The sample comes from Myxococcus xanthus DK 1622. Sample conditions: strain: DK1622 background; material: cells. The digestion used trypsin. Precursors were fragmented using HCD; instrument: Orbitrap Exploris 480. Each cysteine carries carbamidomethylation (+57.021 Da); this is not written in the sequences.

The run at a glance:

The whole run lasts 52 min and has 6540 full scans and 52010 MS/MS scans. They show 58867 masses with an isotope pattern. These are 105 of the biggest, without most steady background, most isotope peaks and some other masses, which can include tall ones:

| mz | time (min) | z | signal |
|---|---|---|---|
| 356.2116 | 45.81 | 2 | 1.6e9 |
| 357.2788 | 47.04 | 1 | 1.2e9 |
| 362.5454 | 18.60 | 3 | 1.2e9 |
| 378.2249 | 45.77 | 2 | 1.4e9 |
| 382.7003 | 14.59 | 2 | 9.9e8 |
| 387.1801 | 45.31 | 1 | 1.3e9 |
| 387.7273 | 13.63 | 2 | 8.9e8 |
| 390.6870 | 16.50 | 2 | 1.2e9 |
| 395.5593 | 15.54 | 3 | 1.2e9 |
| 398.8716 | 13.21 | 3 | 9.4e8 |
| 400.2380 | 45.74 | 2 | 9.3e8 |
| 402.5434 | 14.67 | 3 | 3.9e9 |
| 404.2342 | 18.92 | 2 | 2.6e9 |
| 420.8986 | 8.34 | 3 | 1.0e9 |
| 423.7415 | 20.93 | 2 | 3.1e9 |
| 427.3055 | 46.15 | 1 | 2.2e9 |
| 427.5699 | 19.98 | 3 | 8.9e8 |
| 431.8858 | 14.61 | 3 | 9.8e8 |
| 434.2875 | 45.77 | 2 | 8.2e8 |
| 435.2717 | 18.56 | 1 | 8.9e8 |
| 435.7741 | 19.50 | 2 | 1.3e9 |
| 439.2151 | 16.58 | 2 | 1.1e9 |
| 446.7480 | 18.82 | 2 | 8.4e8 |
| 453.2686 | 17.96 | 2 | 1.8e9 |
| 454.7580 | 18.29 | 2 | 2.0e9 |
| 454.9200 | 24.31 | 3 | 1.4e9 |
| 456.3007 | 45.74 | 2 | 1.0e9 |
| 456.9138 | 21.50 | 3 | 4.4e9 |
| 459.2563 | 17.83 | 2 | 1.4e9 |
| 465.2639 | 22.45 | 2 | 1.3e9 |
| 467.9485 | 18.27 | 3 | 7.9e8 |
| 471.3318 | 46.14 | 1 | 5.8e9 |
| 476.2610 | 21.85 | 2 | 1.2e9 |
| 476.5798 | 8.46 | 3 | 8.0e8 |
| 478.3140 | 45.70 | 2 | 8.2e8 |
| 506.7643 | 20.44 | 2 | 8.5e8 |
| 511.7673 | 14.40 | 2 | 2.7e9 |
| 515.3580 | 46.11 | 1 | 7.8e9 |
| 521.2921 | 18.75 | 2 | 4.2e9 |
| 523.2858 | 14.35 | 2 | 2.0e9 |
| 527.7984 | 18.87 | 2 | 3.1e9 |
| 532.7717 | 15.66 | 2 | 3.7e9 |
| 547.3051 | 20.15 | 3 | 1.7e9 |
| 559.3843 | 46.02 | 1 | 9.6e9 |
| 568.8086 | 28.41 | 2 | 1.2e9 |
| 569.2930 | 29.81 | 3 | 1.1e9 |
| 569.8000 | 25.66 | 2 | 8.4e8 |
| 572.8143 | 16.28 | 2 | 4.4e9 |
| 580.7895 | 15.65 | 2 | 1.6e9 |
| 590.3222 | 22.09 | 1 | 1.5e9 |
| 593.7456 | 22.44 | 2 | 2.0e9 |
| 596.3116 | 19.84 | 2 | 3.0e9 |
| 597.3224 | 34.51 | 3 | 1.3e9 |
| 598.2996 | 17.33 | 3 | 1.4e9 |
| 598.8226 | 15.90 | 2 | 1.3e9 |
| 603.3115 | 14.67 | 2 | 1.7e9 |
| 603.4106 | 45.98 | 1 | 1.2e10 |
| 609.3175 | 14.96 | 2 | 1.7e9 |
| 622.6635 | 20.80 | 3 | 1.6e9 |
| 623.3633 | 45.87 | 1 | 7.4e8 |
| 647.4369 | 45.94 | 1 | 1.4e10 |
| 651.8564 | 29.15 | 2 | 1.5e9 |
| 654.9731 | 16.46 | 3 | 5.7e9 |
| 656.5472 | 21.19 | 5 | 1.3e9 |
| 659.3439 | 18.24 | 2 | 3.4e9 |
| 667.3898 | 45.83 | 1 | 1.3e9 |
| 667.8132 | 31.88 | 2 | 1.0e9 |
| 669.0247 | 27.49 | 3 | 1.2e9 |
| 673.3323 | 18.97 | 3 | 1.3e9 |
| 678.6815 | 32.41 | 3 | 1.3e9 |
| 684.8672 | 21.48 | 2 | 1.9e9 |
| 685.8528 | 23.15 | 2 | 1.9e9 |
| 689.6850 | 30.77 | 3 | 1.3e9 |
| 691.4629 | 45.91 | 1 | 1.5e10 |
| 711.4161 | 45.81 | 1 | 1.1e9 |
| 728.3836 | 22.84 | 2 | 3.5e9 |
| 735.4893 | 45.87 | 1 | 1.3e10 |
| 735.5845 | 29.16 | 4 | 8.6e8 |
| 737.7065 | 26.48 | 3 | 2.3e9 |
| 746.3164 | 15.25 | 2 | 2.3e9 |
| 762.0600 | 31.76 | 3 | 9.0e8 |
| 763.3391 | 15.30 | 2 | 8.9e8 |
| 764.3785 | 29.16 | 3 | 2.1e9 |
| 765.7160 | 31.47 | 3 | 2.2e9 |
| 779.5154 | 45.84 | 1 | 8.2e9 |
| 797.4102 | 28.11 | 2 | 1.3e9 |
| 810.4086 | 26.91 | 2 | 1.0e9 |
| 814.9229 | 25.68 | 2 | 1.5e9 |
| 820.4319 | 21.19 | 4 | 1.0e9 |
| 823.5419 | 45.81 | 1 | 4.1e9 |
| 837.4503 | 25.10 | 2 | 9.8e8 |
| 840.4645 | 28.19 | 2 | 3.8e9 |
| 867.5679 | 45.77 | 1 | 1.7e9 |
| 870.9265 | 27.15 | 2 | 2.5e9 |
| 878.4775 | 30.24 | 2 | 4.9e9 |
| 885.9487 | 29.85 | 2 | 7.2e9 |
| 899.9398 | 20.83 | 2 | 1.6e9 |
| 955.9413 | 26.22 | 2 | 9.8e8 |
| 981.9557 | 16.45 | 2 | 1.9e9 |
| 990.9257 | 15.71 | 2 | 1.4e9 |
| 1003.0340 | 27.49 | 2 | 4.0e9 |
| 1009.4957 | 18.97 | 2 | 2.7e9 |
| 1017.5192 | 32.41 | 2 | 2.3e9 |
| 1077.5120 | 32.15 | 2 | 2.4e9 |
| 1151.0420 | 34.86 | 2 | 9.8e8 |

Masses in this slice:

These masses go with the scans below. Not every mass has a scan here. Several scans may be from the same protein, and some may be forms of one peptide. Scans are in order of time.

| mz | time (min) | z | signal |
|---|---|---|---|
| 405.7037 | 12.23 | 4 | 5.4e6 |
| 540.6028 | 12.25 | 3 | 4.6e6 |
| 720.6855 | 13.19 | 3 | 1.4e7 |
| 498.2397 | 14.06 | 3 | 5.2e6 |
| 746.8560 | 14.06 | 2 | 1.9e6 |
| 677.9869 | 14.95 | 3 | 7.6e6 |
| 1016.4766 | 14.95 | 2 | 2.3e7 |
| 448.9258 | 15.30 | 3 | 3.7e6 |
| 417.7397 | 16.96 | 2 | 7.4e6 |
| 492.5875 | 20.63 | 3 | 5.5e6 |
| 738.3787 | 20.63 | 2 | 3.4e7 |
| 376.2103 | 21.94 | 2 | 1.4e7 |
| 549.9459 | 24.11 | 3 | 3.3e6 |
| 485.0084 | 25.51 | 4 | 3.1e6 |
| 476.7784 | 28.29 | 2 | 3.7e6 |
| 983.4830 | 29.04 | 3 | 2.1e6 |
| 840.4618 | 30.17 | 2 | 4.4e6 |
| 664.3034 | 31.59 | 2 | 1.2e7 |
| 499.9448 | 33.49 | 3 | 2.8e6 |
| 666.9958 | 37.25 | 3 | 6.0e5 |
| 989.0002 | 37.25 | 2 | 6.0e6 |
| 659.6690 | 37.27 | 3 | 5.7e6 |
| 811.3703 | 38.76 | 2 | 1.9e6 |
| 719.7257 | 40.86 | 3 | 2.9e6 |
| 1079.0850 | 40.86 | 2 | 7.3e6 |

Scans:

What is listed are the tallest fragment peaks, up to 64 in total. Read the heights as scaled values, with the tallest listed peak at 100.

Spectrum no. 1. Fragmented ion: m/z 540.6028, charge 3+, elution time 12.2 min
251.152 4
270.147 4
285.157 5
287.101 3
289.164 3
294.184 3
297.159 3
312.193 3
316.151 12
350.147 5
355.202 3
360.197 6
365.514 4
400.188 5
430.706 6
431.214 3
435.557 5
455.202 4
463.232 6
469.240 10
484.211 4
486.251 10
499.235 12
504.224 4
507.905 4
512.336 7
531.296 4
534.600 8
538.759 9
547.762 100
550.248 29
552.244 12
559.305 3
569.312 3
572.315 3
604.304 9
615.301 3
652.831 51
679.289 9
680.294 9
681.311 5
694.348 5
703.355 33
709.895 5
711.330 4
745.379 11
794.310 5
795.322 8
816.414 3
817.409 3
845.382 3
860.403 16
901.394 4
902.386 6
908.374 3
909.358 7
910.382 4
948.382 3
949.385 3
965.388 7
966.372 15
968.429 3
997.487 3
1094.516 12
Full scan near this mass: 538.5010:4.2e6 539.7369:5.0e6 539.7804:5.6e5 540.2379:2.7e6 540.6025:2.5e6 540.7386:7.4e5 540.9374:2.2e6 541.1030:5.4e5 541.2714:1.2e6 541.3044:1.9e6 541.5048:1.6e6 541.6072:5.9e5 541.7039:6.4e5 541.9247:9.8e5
Explained peaks: 312.19 internal TPI, 316.15 b3, 350.15 internal PHN(deam), 355.20 y3-NH3, 430.71 y7²⁺, 435.56 y11³⁺, 463.23 internal IPHN(deam), 469.24 y12³⁺, 499.24 y8²⁺, 534.60 p-H2O³⁺, 547.76 y9²⁺, 604.30 y10²⁺, 652.83 y11²⁺, 694.35 y12-H2O²⁺, 703.36 y12²⁺, 745.38 y6, 860.40 y7, 1094.52 y9
Candidate: DVTPIPHN(deam)GCRQPK (0.98)

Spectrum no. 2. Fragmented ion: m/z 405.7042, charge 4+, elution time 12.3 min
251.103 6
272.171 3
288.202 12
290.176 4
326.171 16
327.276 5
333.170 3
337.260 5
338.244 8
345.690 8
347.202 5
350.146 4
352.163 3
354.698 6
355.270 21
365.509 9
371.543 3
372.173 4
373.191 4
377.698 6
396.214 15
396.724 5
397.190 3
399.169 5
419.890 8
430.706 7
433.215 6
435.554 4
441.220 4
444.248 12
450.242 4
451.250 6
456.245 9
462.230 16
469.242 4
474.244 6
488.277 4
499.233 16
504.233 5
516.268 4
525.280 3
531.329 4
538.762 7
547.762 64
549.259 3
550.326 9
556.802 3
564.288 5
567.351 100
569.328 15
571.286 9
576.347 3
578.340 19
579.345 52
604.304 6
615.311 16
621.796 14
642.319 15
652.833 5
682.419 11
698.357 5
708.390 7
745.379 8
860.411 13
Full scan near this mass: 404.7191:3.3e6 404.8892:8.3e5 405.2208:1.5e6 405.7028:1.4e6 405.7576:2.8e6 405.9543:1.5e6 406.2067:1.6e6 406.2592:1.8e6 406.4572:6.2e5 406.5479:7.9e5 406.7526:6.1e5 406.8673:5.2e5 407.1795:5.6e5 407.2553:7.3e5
The same neutral mass as scan 1, in a different charge state and at about the same time. The peaks in common include that scan's y7, y7²⁺, y8²⁺, y9²⁺, y10²⁺, y11²⁺, y11³⁺ and y12³⁺.
Explained peaks: 350.15 internal PHN(deam), 365.51 y9³⁺, 373.19 y6²⁺, 430.71 y7²⁺, 435.55 y11³⁺, 469.24 y12³⁺, 499.23 y8²⁺, 547.76 y9²⁺, 604.30 y10²⁺, 652.83 y11²⁺, 745.38 y6, 860.41 y7
Candidate: DVTPIPHN(deam)GCRQPK (0.99)

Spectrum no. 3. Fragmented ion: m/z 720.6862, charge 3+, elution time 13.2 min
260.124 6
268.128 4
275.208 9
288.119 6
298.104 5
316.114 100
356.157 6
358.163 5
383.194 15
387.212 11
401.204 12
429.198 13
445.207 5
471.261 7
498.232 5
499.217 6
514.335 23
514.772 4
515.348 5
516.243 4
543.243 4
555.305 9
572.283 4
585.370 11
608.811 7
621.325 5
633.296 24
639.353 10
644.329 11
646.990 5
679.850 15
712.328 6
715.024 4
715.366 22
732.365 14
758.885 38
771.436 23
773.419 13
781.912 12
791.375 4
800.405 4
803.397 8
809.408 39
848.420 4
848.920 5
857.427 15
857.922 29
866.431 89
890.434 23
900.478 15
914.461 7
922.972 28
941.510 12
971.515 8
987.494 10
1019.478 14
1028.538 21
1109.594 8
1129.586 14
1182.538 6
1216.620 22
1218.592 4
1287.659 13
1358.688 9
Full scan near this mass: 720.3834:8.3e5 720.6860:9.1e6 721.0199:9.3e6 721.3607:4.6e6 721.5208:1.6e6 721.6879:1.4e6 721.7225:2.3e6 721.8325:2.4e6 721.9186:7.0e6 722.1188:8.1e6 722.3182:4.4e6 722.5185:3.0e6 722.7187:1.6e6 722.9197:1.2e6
Explained peaks: 260.12 internal TSA, 275.21 y2, 288.12 a3, 298.10 b3-H2O, 316.11 b3, 358.16 internal DEI, 401.20 a4, 429.20 b4, 514.34 y5, 514.77 y11²⁺, 543.24 b5, 585.37 y6, 608.81 y13²⁺, 644.33 y14²⁺, 679.85 y15²⁺, 715.37 y16²⁺, 758.89 y17²⁺, 771.44 y8, 800.41 y18-H2O²⁺, 809.41 y18²⁺, 857.43 y19-H2O²⁺, 857.92 y19-NH3²⁺, 866.43 y19²⁺, 900.48 y9, 914.46 y20-NH3²⁺, 922.97 y20²⁺, 971.52 y10, 987.49 y21²⁺, 1028.54 y11, 1129.59 y12, 1216.62 y13, 1287.66 y14, 1358.69 y15
Candidate: ADEINTSAAASTGAEGEAPAAKK (0.99)

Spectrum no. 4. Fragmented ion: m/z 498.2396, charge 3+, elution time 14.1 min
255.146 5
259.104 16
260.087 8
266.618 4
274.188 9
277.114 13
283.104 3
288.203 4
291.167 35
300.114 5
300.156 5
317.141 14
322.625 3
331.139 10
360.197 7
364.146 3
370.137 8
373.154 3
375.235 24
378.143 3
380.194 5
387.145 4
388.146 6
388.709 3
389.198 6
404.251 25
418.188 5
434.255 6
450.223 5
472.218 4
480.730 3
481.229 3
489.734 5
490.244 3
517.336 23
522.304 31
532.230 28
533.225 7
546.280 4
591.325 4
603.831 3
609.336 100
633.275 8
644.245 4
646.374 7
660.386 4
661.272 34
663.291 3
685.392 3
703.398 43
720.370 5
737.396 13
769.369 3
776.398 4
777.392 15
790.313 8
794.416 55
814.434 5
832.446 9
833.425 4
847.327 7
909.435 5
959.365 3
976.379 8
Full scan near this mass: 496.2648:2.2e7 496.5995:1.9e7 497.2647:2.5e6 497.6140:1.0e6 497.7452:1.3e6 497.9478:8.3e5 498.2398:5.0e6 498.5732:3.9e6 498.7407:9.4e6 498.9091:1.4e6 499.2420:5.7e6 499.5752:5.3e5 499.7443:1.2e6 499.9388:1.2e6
Explained peaks: 266.62 b4²⁺, 291.17 y3, 300.11 b2-NH3, 300.16 internal GEL, 317.14 b2, 322.63 b5-NH3²⁺, 331.14 b5²⁺, 387.15 b6-NH3²⁺, 404.25 y4, 418.19 b3, 517.34 y5, 532.23 b4, 633.28 a5, 644.25 b5-NH3, 646.37 y6, 661.27 b5, 685.39 y7-H2O, 703.40 y7, 790.31 b6, 814.43 y8-H2O, 832.45 y8, 847.33 b7, 976.38 b8
Candidate: CRTNEEGELLSGK (0.99)
Probable second peptide in the scan: SDGQSFTVR, 2+, precursor 498.74. Ions: 260.09 b3, 274.19 y2, 375.24 y3, 388.15 b4, 522.30 y4, 609.34 y5, 737.40 y6, 794.42 y7

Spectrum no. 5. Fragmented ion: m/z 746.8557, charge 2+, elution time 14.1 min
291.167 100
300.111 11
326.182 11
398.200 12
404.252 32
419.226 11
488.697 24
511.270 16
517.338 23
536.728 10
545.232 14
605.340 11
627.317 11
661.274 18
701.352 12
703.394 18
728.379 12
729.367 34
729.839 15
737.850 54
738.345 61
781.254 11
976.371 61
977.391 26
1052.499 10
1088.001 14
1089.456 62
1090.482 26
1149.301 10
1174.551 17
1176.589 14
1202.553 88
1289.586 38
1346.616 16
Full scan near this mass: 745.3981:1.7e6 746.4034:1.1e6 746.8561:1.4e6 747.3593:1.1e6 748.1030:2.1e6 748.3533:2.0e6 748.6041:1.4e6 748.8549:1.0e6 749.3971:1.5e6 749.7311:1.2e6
The same neutral mass as scan 4, at another charge and at about the same time. The peaks in common include scan 4's b5, b8, y3, y4, y5 and y7.
Explained peaks: 291.17 y3, 300.11 b2-NH3, 404.25 y4, 488.70 b8²⁺, 517.34 y5, 536.73 b9-NH3²⁺, 545.23 b9²⁺, 661.27 b5, 703.39 y7, 737.85 p-H2O²⁺, 738.35 p-NH3²⁺, 976.37 b8, 1089.46 b9, 1174.55 a10, 1176.59 y11, 1202.55 b10, 1289.59 b11, 1346.62 b12
Candidate: CRTNEEGELLSGK (0.99)

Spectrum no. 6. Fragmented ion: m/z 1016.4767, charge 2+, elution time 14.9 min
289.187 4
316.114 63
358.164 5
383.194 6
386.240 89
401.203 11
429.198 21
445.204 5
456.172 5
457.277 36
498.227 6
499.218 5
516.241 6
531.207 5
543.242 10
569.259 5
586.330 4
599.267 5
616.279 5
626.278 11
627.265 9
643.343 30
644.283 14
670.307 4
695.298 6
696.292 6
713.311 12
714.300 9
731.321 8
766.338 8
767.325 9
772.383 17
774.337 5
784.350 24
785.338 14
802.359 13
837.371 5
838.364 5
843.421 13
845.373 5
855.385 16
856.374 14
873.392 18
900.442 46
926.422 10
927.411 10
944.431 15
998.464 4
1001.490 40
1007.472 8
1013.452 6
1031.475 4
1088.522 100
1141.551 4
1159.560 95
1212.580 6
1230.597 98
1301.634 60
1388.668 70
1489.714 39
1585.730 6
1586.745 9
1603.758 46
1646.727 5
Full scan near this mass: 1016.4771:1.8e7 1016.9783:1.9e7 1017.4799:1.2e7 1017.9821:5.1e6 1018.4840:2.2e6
Against scan 3, this peptide measures about 128.10 Da lighter. Shared peaks include scan 3's b3, b4 and b5. Shifted by that mass: scan 3's y5 to 386.24 (y4 here), y6 to 457.28 (y5 here), y8 to 643.34 (y7 here), y9 to 772.38 (y8 here), y10 to 843.42 (y9 here).
Explained peaks: 289.19 y3, 316.11 b3, 358.16 internal DEI, 386.24 y4, 401.20 a4, 429.20 b4, 457.28 y5, 543.24 b5, 626.28 b6-H2O, 627.27 b6-NH3, 643.34 y7, 644.28 b6, 713.31 b7-H2O, 714.30 b7-NH3, 731.32 b7, 772.38 y8, 784.35 b8-H2O, 785.34 b8-NH3, 802.36 b8, 843.42 y9, 855.39 b9-H2O, 856.37 b9-NH3, 873.39 b9, 900.44 y10, 926.42 b10-H2O, 927.41 b10-NH3, 944.43 b10, 1001.49 y11, 1007.47 p-H2O²⁺, 1013.45 b11-H2O, 1088.52 y12, 1141.55 y13-H2O, 1159.56 y13, 1212.58 y14-H2O, 1230.60 y14, 1301.63 y15, 1388.67 y16, 1489.71 y17, 1603.76 y18, 1646.73 b18
Candidate: ADEINTSAAASTGAEGEAPAAK (0.99)

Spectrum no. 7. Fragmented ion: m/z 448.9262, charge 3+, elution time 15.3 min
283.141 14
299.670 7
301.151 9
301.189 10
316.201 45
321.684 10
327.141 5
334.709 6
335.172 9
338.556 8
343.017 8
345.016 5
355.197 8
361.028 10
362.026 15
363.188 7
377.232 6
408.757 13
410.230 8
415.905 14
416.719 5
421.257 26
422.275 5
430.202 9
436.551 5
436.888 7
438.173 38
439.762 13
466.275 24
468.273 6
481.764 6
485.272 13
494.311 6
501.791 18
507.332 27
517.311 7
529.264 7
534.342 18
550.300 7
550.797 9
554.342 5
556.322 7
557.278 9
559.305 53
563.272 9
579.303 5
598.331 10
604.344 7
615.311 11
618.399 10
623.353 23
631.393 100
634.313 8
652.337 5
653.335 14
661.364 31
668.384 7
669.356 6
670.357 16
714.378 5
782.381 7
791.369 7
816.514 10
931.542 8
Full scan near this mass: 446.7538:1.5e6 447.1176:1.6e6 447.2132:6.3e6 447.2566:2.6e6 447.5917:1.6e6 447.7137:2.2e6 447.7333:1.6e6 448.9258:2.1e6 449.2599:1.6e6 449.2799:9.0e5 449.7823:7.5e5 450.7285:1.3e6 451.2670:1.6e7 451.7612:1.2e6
Explained peaks: 301.15 internal N(deam)GK, 316.20 y5²⁺, 408.76 y7²⁺, 415.91 y11³⁺, 421.26 y3, 466.28 y8²⁺, 501.79 y9²⁺, 517.31 y4-NH3, 529.26 b5, 534.34 y4, 550.30 y10-H2O²⁺, 550.80 y10-NH3²⁺, 559.31 y10²⁺, 623.35 y11²⁺, 631.39 y5, 714.38 b7, 816.51 y7, 931.54 y8
Candidate: VKDAN(deam)GKPLVFR (0.99)

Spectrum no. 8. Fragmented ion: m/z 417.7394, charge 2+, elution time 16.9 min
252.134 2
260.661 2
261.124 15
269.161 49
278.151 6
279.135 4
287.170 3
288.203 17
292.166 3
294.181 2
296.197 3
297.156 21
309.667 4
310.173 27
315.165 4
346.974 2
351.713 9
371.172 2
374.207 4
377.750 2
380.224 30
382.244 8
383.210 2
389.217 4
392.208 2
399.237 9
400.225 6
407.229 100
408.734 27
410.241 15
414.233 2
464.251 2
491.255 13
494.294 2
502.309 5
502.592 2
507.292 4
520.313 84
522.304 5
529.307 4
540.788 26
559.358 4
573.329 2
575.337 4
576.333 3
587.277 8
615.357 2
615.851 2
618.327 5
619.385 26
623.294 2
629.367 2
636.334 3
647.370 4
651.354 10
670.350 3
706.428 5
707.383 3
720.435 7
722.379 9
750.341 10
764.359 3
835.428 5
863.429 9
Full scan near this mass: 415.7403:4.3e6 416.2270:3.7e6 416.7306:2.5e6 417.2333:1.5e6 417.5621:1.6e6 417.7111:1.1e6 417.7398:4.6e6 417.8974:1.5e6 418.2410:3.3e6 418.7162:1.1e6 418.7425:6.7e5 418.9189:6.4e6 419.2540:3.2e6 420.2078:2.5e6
Explained peaks: 260.66 y4²⁺, 261.12 internal PY, 287.17 a4, 292.17 y2-H2O, 297.16 b4-H2O, 310.17 y2, 315.17 b4, 351.71 y6-H2O²⁺, 374.21 internal LPY, 380.22 y7-H2O²⁺, 389.22 y3-H2O, 407.23 y3, 408.73 p-H2O²⁺, 410.24 b5-H2O, 507.29 b6-H2O, 520.31 y4, 619.39 y5, 670.35 b7-H2O, 720.44 y6
Candidate: GGTVLPYK (0.99)

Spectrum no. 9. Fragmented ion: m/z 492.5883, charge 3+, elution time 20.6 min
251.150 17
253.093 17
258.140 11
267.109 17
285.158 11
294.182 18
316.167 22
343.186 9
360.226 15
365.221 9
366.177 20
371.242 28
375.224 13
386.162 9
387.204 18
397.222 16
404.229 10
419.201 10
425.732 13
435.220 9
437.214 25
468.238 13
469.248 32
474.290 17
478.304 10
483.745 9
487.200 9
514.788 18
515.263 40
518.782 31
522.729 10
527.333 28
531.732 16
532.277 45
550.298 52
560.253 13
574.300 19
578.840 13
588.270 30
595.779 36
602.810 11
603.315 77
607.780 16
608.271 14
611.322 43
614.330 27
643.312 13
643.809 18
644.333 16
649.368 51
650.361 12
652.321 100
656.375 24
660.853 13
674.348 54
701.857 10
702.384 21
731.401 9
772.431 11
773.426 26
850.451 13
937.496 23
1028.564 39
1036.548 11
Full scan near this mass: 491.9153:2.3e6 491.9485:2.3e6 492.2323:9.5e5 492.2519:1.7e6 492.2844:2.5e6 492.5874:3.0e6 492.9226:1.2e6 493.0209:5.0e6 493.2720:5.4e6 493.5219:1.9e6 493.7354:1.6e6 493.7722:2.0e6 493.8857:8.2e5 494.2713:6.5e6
Explained peaks: 258.14 a3, 360.23 y4, 387.20 y9²⁺, 532.28 y6, 603.32 y7, 644.33 y14²⁺, 674.35 y8, 773.43 y9
Candidate: STPFAAQVAAGDAAAK (0.90)
Probable second peptide in the scan: EHVALVVGQVSGHEGVPVR, 4+, precursor 493.02. Ions: 267.11 b2, 366.18 b3, 371.24 y3, 437.21 b4, 527.33 y5, 550.30 b5, 649.37 b6, 656.38 y6, 850.45 y8, 937.50 y9

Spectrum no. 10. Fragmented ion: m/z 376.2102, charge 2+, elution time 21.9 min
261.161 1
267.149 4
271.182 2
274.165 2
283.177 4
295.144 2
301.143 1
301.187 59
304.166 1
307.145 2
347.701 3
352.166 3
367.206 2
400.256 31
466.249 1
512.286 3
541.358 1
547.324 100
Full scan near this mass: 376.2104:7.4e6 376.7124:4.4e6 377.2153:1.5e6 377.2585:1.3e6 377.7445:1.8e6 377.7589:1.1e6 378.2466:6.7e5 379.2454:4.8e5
Explained peaks: 267.15 internal FF-CO, 274.17 y5²⁺, 283.18 y3-H2O, 295.14 internal FF, 301.19 y3, 304.17 internal FVG, 347.70 y6²⁺, 352.17 b3, 367.21 p-H2O²⁺, 400.26 y4, 547.32 y5
Candidate: GFFVGPK (0.99)

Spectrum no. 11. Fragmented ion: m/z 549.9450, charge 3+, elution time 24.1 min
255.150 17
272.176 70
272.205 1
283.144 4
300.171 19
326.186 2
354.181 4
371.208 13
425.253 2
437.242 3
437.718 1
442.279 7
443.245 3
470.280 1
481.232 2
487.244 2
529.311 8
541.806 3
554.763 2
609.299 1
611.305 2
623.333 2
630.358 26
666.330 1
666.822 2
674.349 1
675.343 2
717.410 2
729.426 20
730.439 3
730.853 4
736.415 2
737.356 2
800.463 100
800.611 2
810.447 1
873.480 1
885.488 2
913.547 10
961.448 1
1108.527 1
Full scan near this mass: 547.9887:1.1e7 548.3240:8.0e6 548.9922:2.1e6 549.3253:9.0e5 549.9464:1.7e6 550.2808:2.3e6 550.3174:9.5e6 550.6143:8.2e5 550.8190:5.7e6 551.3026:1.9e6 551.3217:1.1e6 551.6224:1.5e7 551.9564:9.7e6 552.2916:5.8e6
Explained peaks: 437.72 y7²⁺, 481.23 y8²⁺, 554.76 y9²⁺, 609.30 y5, 611.31 y10²⁺, 666.33 y11-H2O²⁺, 666.82 y11-NH3²⁺, 675.34 y11²⁺, 730.85 y12-NH3²⁺, 737.36 y6, 961.45 y8, 1108.53 y9
Candidate: GIQQLFSHQAEAYR (0.90)
Probable second peptide in the scan: WIAVTSPVAR, 2+, precursor 550.32. Ions: 300.17 b2, 371.21 b3, 442.28 y4, 470.28 b4, 529.31 y5, 630.36 y6, 729.43 y7, 800.46 y8, 913.55 y9

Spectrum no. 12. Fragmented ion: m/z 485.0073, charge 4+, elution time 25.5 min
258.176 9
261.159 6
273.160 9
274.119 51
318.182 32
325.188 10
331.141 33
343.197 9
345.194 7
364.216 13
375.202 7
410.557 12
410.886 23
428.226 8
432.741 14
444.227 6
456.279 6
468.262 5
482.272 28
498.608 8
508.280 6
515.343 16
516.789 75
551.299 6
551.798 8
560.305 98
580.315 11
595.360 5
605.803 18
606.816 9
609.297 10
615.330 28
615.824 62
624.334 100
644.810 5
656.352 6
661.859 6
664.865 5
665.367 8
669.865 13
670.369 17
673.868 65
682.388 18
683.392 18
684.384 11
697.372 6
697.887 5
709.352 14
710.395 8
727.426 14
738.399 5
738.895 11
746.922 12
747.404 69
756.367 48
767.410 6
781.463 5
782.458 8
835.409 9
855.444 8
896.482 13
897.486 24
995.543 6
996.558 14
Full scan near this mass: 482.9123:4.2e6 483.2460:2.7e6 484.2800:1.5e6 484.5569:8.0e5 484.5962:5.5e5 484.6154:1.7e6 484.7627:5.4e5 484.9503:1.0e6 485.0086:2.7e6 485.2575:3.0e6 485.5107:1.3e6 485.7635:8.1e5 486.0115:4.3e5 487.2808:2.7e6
Explained peaks: 258.18 y4²⁺, 261.16 internal IF, 274.12 b2, 318.18 internal GIF, 331.14 b3, 364.22 y6²⁺, 375.20 internal FVQ, 432.74 y7²⁺, 444.23 b4, 468.26 y8²⁺, 498.61 y13³⁺, 508.28 y9-NH3²⁺, 515.34 y4, 516.79 y9²⁺, 551.30 y10-H2O²⁺, 560.31 y10²⁺, 605.80 b11²⁺, 615.33 y11-H2O²⁺, 615.82 y11-NH3²⁺, 624.33 y11²⁺, 664.87 y12-H2O²⁺, 665.37 y12-H2O²⁺+i, 673.87 y12²⁺, 710.40 y6-NH3, 727.43 y6, 738.40 y13-H2O²⁺, 738.90 y13-NH3²⁺, 747.40 y13²⁺
Candidate: SWGIFVQSPAHPDALRR (0.99)
Probable second peptide in the scan: LGATLVDVSLPHTK, 3+, precursor 484.28. Ions: 343.20 b4, 456.28 b5, 482.27 y4, 595.36 y5, 682.39 y6, 781.46 y7, 896.48 y8

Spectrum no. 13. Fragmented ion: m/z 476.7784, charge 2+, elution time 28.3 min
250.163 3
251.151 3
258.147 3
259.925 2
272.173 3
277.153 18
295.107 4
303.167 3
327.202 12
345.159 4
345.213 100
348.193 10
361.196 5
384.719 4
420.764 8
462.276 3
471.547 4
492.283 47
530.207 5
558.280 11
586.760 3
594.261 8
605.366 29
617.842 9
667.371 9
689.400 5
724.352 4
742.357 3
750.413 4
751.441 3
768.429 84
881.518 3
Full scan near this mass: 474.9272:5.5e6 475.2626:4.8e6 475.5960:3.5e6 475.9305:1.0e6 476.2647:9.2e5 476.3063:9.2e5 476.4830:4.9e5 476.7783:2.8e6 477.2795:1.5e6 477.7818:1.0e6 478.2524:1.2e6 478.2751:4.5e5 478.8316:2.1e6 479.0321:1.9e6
Explained peaks: 277.15 internal LY, 327.20 y3-H2O, 345.21 y3, 348.19 b3, 384.72 y6²⁺, 492.28 y4, 605.37 y5, 750.41 y6-H2O, 768.43 y6, 881.52 y7
Candidate: ALYLFPTK (0.99)

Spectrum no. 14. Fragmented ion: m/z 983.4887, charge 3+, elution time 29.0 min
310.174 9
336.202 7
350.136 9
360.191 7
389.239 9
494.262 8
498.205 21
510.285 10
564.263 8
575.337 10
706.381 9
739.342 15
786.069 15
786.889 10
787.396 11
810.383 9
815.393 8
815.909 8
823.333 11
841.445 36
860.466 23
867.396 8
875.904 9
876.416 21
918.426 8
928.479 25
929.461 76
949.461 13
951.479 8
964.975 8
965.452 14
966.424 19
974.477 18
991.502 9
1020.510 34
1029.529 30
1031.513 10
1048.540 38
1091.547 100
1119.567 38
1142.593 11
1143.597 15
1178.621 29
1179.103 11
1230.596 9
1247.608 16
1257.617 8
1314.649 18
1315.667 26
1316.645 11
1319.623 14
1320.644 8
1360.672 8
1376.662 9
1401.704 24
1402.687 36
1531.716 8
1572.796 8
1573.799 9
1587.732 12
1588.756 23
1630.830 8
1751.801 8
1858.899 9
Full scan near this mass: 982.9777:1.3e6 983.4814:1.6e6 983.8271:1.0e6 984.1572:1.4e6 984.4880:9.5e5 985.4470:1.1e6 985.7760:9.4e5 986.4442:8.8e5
Explained peaks: 336.20 b3, 389.24 y3, 575.34 y5, 706.38 b6, 786.89 y15²⁺, 787.40 y15²⁺+i, 860.47 y8, 929.46 y18²⁺, 949.46 b8, 964.98 y19²⁺, 974.48 y9-NH3, 991.50 y9, 1020.51 b9, 1031.51 y10-NH3, 1048.54 y10, 1091.55 b10, 1119.57 y11, 1230.60 y12-NH3, 1247.61 y12, 1319.62 b12, 1376.66 b13, 1572.80 y15, 1573.80 y15+i, 1588.76 b15
Candidate: VHVIQEDQAAPMGPDLQAGMGEVSVIEK (0.99)

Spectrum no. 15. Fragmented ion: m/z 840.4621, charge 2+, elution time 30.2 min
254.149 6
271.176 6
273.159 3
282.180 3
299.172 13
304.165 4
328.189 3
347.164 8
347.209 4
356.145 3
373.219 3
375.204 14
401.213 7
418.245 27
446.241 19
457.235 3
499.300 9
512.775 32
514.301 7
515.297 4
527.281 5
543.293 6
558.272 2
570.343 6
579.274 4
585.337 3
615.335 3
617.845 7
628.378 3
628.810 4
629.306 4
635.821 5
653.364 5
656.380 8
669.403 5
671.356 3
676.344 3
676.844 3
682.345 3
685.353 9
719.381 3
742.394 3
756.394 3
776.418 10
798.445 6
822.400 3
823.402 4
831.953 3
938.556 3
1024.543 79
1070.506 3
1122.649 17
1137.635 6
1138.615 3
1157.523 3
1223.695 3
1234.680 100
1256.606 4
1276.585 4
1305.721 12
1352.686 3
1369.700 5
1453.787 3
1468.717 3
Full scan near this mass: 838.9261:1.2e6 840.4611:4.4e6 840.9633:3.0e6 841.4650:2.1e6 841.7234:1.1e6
Explained peaks: 282.18 internal API, 304.17 internal GVF, 347.21 a4, 356.15 internal PEE, 375.20 b4, 418.25 a5, 446.24 b5, 499.30 y4, 512.78 y9²⁺, 515.30 a6, 543.29 b6, 570.34 y5, 617.85 y11²⁺, 653.36 y12²⁺, 656.38 b7, 669.40 y6, 798.45 y7, 831.95 p-NH3²⁺, 1024.54 y9, 1137.64 y10, 1234.68 y11, 1305.72 y12
Candidate: AGVFAPIPEEVAPQVR (0.99)

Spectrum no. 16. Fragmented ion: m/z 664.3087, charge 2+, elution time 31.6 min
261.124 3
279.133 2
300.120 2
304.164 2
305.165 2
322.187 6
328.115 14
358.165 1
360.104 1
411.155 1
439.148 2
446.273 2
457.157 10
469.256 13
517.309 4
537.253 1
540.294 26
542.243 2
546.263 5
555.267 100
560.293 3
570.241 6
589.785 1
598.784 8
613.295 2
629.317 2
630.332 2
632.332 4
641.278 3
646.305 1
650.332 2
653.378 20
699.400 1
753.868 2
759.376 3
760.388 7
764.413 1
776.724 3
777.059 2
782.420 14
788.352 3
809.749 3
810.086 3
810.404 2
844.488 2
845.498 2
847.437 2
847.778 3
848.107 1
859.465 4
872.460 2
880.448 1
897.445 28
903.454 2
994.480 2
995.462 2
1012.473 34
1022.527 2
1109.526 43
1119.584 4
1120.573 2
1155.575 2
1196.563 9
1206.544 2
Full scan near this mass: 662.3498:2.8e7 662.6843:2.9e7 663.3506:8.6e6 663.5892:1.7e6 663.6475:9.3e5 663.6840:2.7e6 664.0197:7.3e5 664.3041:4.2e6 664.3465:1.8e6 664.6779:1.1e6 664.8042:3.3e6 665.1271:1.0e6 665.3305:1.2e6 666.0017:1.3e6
Explained peaks: 300.12 internal SPD, 322.19 y2, 328.12 internal PDD, 360.10 internal DDE, 457.16 internal PDDE, 469.26 y3, 540.29 y4, 546.26 y9-H2O²⁺, 555.27 y9²⁺, 570.24 internal PDDEL, 598.78 y10²⁺, 641.28 internal PDDELA, 653.38 y5, 764.41 y6-H2O, 782.42 y6, 897.45 y7, 1012.47 y8, 1109.53 y9, 1196.56 y10
Candidate: MSPDDELAFFR (0.90)

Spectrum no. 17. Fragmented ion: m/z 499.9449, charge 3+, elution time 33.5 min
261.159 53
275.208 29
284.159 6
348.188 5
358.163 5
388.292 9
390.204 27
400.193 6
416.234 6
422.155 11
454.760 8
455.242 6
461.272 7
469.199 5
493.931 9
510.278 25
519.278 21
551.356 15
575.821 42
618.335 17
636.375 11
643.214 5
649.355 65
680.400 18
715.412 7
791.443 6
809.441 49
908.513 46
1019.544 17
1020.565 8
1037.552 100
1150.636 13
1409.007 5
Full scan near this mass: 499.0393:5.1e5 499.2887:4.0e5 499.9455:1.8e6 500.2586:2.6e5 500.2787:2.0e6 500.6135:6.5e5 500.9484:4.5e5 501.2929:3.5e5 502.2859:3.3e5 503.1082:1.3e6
Explained peaks: 261.16 internal LF, 275.21 y2, 348.19 b3, 358.16 internal EVE, 388.29 y3, 390.20 internal FLE, 422.16 internal EEY, 454.76 y7²⁺, 461.27 b4, 510.28 y8-H2O²⁺, 519.28 y8²⁺, 551.36 y4, 575.82 y9²⁺, 649.36 y10²⁺, 680.40 y5, 809.44 y6, 908.51 y7, 1019.54 y8-H2O, 1037.55 y8, 1150.64 y9
Candidate: SLFLEVEEYIKK (0.99)

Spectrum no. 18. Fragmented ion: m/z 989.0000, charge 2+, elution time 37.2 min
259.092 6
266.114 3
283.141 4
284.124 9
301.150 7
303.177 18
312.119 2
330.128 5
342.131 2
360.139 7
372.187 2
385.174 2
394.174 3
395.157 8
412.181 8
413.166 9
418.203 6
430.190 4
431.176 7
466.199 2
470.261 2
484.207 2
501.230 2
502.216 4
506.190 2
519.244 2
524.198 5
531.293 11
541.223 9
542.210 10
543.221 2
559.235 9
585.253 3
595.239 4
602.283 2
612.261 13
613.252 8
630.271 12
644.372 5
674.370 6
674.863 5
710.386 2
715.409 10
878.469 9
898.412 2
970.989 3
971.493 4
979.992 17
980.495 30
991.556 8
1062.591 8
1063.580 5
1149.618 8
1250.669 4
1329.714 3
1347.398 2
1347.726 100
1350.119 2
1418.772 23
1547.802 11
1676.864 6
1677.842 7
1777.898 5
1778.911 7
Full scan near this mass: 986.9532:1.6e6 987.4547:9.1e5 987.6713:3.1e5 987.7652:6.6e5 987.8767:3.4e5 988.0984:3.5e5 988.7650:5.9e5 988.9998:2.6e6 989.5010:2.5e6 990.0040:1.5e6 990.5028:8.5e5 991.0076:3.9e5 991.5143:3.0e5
Explained peaks: 259.09 internal EE, 283.14 b3-H2O, 284.12 b3-NH3, 301.15 b3, 303.18 y3, 312.12 internal EEA-H2O, 330.13 internal EEA, 342.13 internal TEE-H2O, 360.14 internal TEE, 412.18 b4-H2O, 413.17 b4-NH3, 418.20 y4, 430.19 b4, 431.18 internal ATEE, 470.26 internal PTSAL, 531.29 y5, 541.22 b5-H2O, 542.21 b5-NH3, 559.24 b5, 612.26 b6-H2O, 613.25 b6-NH3, 630.27 b6, 644.37 y6, 674.37 y13²⁺, 715.41 y7, 878.47 y8, 979.99 p-H2O²⁺, 980.50 p-NH3²⁺, 991.56 y9, 1062.59 y10, 1149.62 y11, 1250.67 y12, 1329.71 y13-H2O, 1347.73 y13, 1418.77 y14, 1547.80 y15, 1676.86 y16, 1777.90 y17, 1778.91 y17+i
Candidate: QATEEAPTSALYAILDGAR (0.99)

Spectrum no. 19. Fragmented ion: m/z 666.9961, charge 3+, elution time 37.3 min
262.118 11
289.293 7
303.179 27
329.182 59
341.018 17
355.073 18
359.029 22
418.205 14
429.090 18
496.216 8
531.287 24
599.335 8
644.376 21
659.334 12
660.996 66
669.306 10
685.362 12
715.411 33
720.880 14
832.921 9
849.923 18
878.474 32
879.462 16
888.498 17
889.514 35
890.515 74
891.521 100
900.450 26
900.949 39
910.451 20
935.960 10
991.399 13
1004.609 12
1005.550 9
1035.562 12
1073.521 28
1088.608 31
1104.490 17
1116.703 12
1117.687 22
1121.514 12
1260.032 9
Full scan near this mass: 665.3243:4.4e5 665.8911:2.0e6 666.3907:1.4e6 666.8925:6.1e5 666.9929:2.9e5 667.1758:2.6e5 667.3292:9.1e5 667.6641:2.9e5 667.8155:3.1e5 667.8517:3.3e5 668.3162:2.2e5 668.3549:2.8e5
Explained peaks: none made
Candidate: no confident match

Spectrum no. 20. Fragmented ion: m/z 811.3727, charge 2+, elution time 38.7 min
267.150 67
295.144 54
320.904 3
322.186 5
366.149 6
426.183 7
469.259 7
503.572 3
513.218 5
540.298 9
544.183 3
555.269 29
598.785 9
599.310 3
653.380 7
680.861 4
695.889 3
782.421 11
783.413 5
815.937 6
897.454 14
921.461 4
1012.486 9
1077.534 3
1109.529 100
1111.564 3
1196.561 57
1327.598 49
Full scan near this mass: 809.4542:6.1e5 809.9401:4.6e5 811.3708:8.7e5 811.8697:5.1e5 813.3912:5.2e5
Compared with scan 16, this peptide measures about 294.13 Da heavier. The peaks in common include that scan's y5, y6, y7, y8, y9, y9²⁺, y10 and y10²⁺.
Explained peaks: 267.15 a2, 295.14 b2, 322.19 y2, 366.15 internal FMS, 426.18 b3, 469.26 y3, 513.22 b4, 540.30 y4, 555.27 y9²⁺, 598.79 y10²⁺, 653.38 y5, 782.42 y6, 897.45 y7, 1012.49 y8, 1109.53 y9, 1196.56 y10, 1327.60 y11
Candidate: FFMSPDDELAFFR (0.99)

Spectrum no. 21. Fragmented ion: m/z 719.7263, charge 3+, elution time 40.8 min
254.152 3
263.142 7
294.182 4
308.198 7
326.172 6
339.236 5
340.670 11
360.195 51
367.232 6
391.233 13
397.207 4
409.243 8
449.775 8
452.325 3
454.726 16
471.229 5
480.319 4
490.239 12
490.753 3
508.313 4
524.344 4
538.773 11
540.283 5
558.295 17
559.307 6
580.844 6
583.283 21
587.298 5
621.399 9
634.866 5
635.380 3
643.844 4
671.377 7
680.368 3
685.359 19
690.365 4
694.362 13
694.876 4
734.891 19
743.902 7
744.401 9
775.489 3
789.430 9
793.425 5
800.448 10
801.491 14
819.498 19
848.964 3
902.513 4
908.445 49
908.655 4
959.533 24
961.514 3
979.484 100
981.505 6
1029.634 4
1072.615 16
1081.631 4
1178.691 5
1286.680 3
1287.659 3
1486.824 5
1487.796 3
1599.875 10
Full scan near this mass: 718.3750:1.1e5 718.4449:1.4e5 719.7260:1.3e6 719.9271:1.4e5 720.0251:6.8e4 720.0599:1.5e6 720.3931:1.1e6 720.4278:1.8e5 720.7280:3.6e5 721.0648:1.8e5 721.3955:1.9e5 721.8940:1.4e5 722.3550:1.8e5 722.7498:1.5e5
Explained peaks: 263.14 y2, 308.20 internal PPL, 326.17 internal PLD, 340.67 b6²⁺, 360.20 y3, 397.21 b7²⁺, 409.24 internal PPLT, 454.73 b8²⁺, 490.24 b9²⁺, 508.31 internal PPLTV, 524.34 internal PLTVL, 538.77 b10²⁺, 540.28 y5-H2O, 558.30 y5, 583.28 b5, 587.30 b11²⁺, 621.40 internal PPLTVL, 643.84 b12²⁺, 671.38 y6, 685.36 b13-H2O²⁺, 694.36 b13²⁺, 734.89 b14-H2O²⁺, 743.90 b14²⁺, 744.40 b14²⁺+i, 793.43 b7, 800.45 b15²⁺, 848.96 b16²⁺, 908.45 b8, 979.48 b9, 1081.63 y10, 1178.69 y11, 1286.68 b12, 1599.88 b15
Candidate: RPEEAPLDAPPLTVLPTPLM (0.99)

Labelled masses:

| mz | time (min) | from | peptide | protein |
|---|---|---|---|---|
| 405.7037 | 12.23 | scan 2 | DVTPIPHN(deam)GCRQPK | rpsK |
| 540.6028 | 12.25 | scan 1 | DVTPIPHN(deam)GCRQPK | rpsK |
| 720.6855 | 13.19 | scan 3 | ADEINTSAAASTGAEGEAPAAKK | rpsK |
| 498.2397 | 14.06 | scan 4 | CRTNEEGELLSGK | Uncharacterized protein (Q1CZP9) |
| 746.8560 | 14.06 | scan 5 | CRTNEEGELLSGK | Uncharacterized protein (Q1CZP9) |
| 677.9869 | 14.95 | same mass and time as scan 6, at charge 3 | ADEINTSAAASTGAEGEAPAAK | rpsK |
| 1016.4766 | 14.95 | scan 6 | ADEINTSAAASTGAEGEAPAAK | rpsK |
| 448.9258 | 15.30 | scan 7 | VKDAN(deam)GKPLVFR | DUF4123 domain-containing protein (Q1D4S9) |
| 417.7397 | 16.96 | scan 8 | GGTVLPYK | Uncharacterized protein (Q1CZP9) |
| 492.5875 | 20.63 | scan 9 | STPFAAQVAAGDAAAK | rpsK |
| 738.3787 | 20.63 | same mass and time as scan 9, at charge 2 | STPFAAQVAAGDAAAK | rpsK |
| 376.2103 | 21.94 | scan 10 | GFFVGPK | Uncharacterized protein (Q1CZP9) |
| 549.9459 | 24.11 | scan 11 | GIQQLFSHQAEAYR | ATP-dependent helicase, DEAD/DEAH box family (Q1D5Q8) |
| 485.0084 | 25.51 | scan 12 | SWGIFVQSPAHPDALRR | DUF4123 domain-containing protein (Q1D4S9) |
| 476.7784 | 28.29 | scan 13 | ALYLFPTK | ATP-dependent helicase, DEAD/DEAH box family (Q1D5Q8) |
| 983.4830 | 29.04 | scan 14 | VHVIQEDQAAPMGPDLQAGMGEVSVIEK | ATP-dependent helicase, DEAD/DEAH box family (Q1D5Q8) |
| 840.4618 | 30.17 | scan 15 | AGVFAPIPEEVAPQVR | ATP-dependent helicase, DEAD/DEAH box family (Q1D5Q8) |
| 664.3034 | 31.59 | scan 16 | MSPDDELAFFR | Uncharacterized protein (Q1CZP9) |
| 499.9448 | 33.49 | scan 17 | SLFLEVEEYIKK | Uncharacterized protein (Q1CZP9) |
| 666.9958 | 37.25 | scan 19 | unassigned | - |
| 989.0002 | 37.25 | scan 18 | QATEEAPTSALYAILDGAR | DUF4123 domain-containing protein (Q1D4S9) |
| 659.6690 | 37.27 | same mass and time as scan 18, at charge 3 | QATEEAPTSALYAILDGAR | DUF4123 domain-containing protein (Q1D4S9) |
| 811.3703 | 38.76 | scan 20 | FFMSPDDELAFFR | Uncharacterized protein (Q1CZP9) |
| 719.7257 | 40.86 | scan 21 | RPEEAPLDAPPLTVLPTPLM | DUF4123 domain-containing protein (Q1D4S9) |
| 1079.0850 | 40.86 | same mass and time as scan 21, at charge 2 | RPEEAPLDAPPLTVLPTPLM | DUF4123 domain-containing protein (Q1D4S9) |

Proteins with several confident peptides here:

- Scans 1, 2, 3, 6 and 9: 4 peptides of Small ribosomal subunit protein uS11 (rpsK, Q1D750). These scans cover residues 2-24, 75-90 and 129-142 of its 146 residues.
- Scans 4, 5, 8, 10, 16, 17 and 20: 6 peptides of Uncharacterized protein (MXAN_5989, Q1CZP9). These scans cover residues 31-43, 118-130, 153-164, 173-179 and 197-204 of its 204 residues.
- Scans 7, 12, 18 and 21: 4 peptides of DUF4123 domain-containing protein (MXAN_4169, Q1D4S9). These scans cover residues 3-21, 76-92, 100-111 and 156-175 of its 175 residues.
- Scans 11, 13, 14 and 15: 4 peptides of ATP-dependent helicase, DEAD/DEAH box family (MXAN_3833, Q1D5Q8). These scans cover residues 25-40, 47-60, 98-105 and 570-597 of its 779 residues.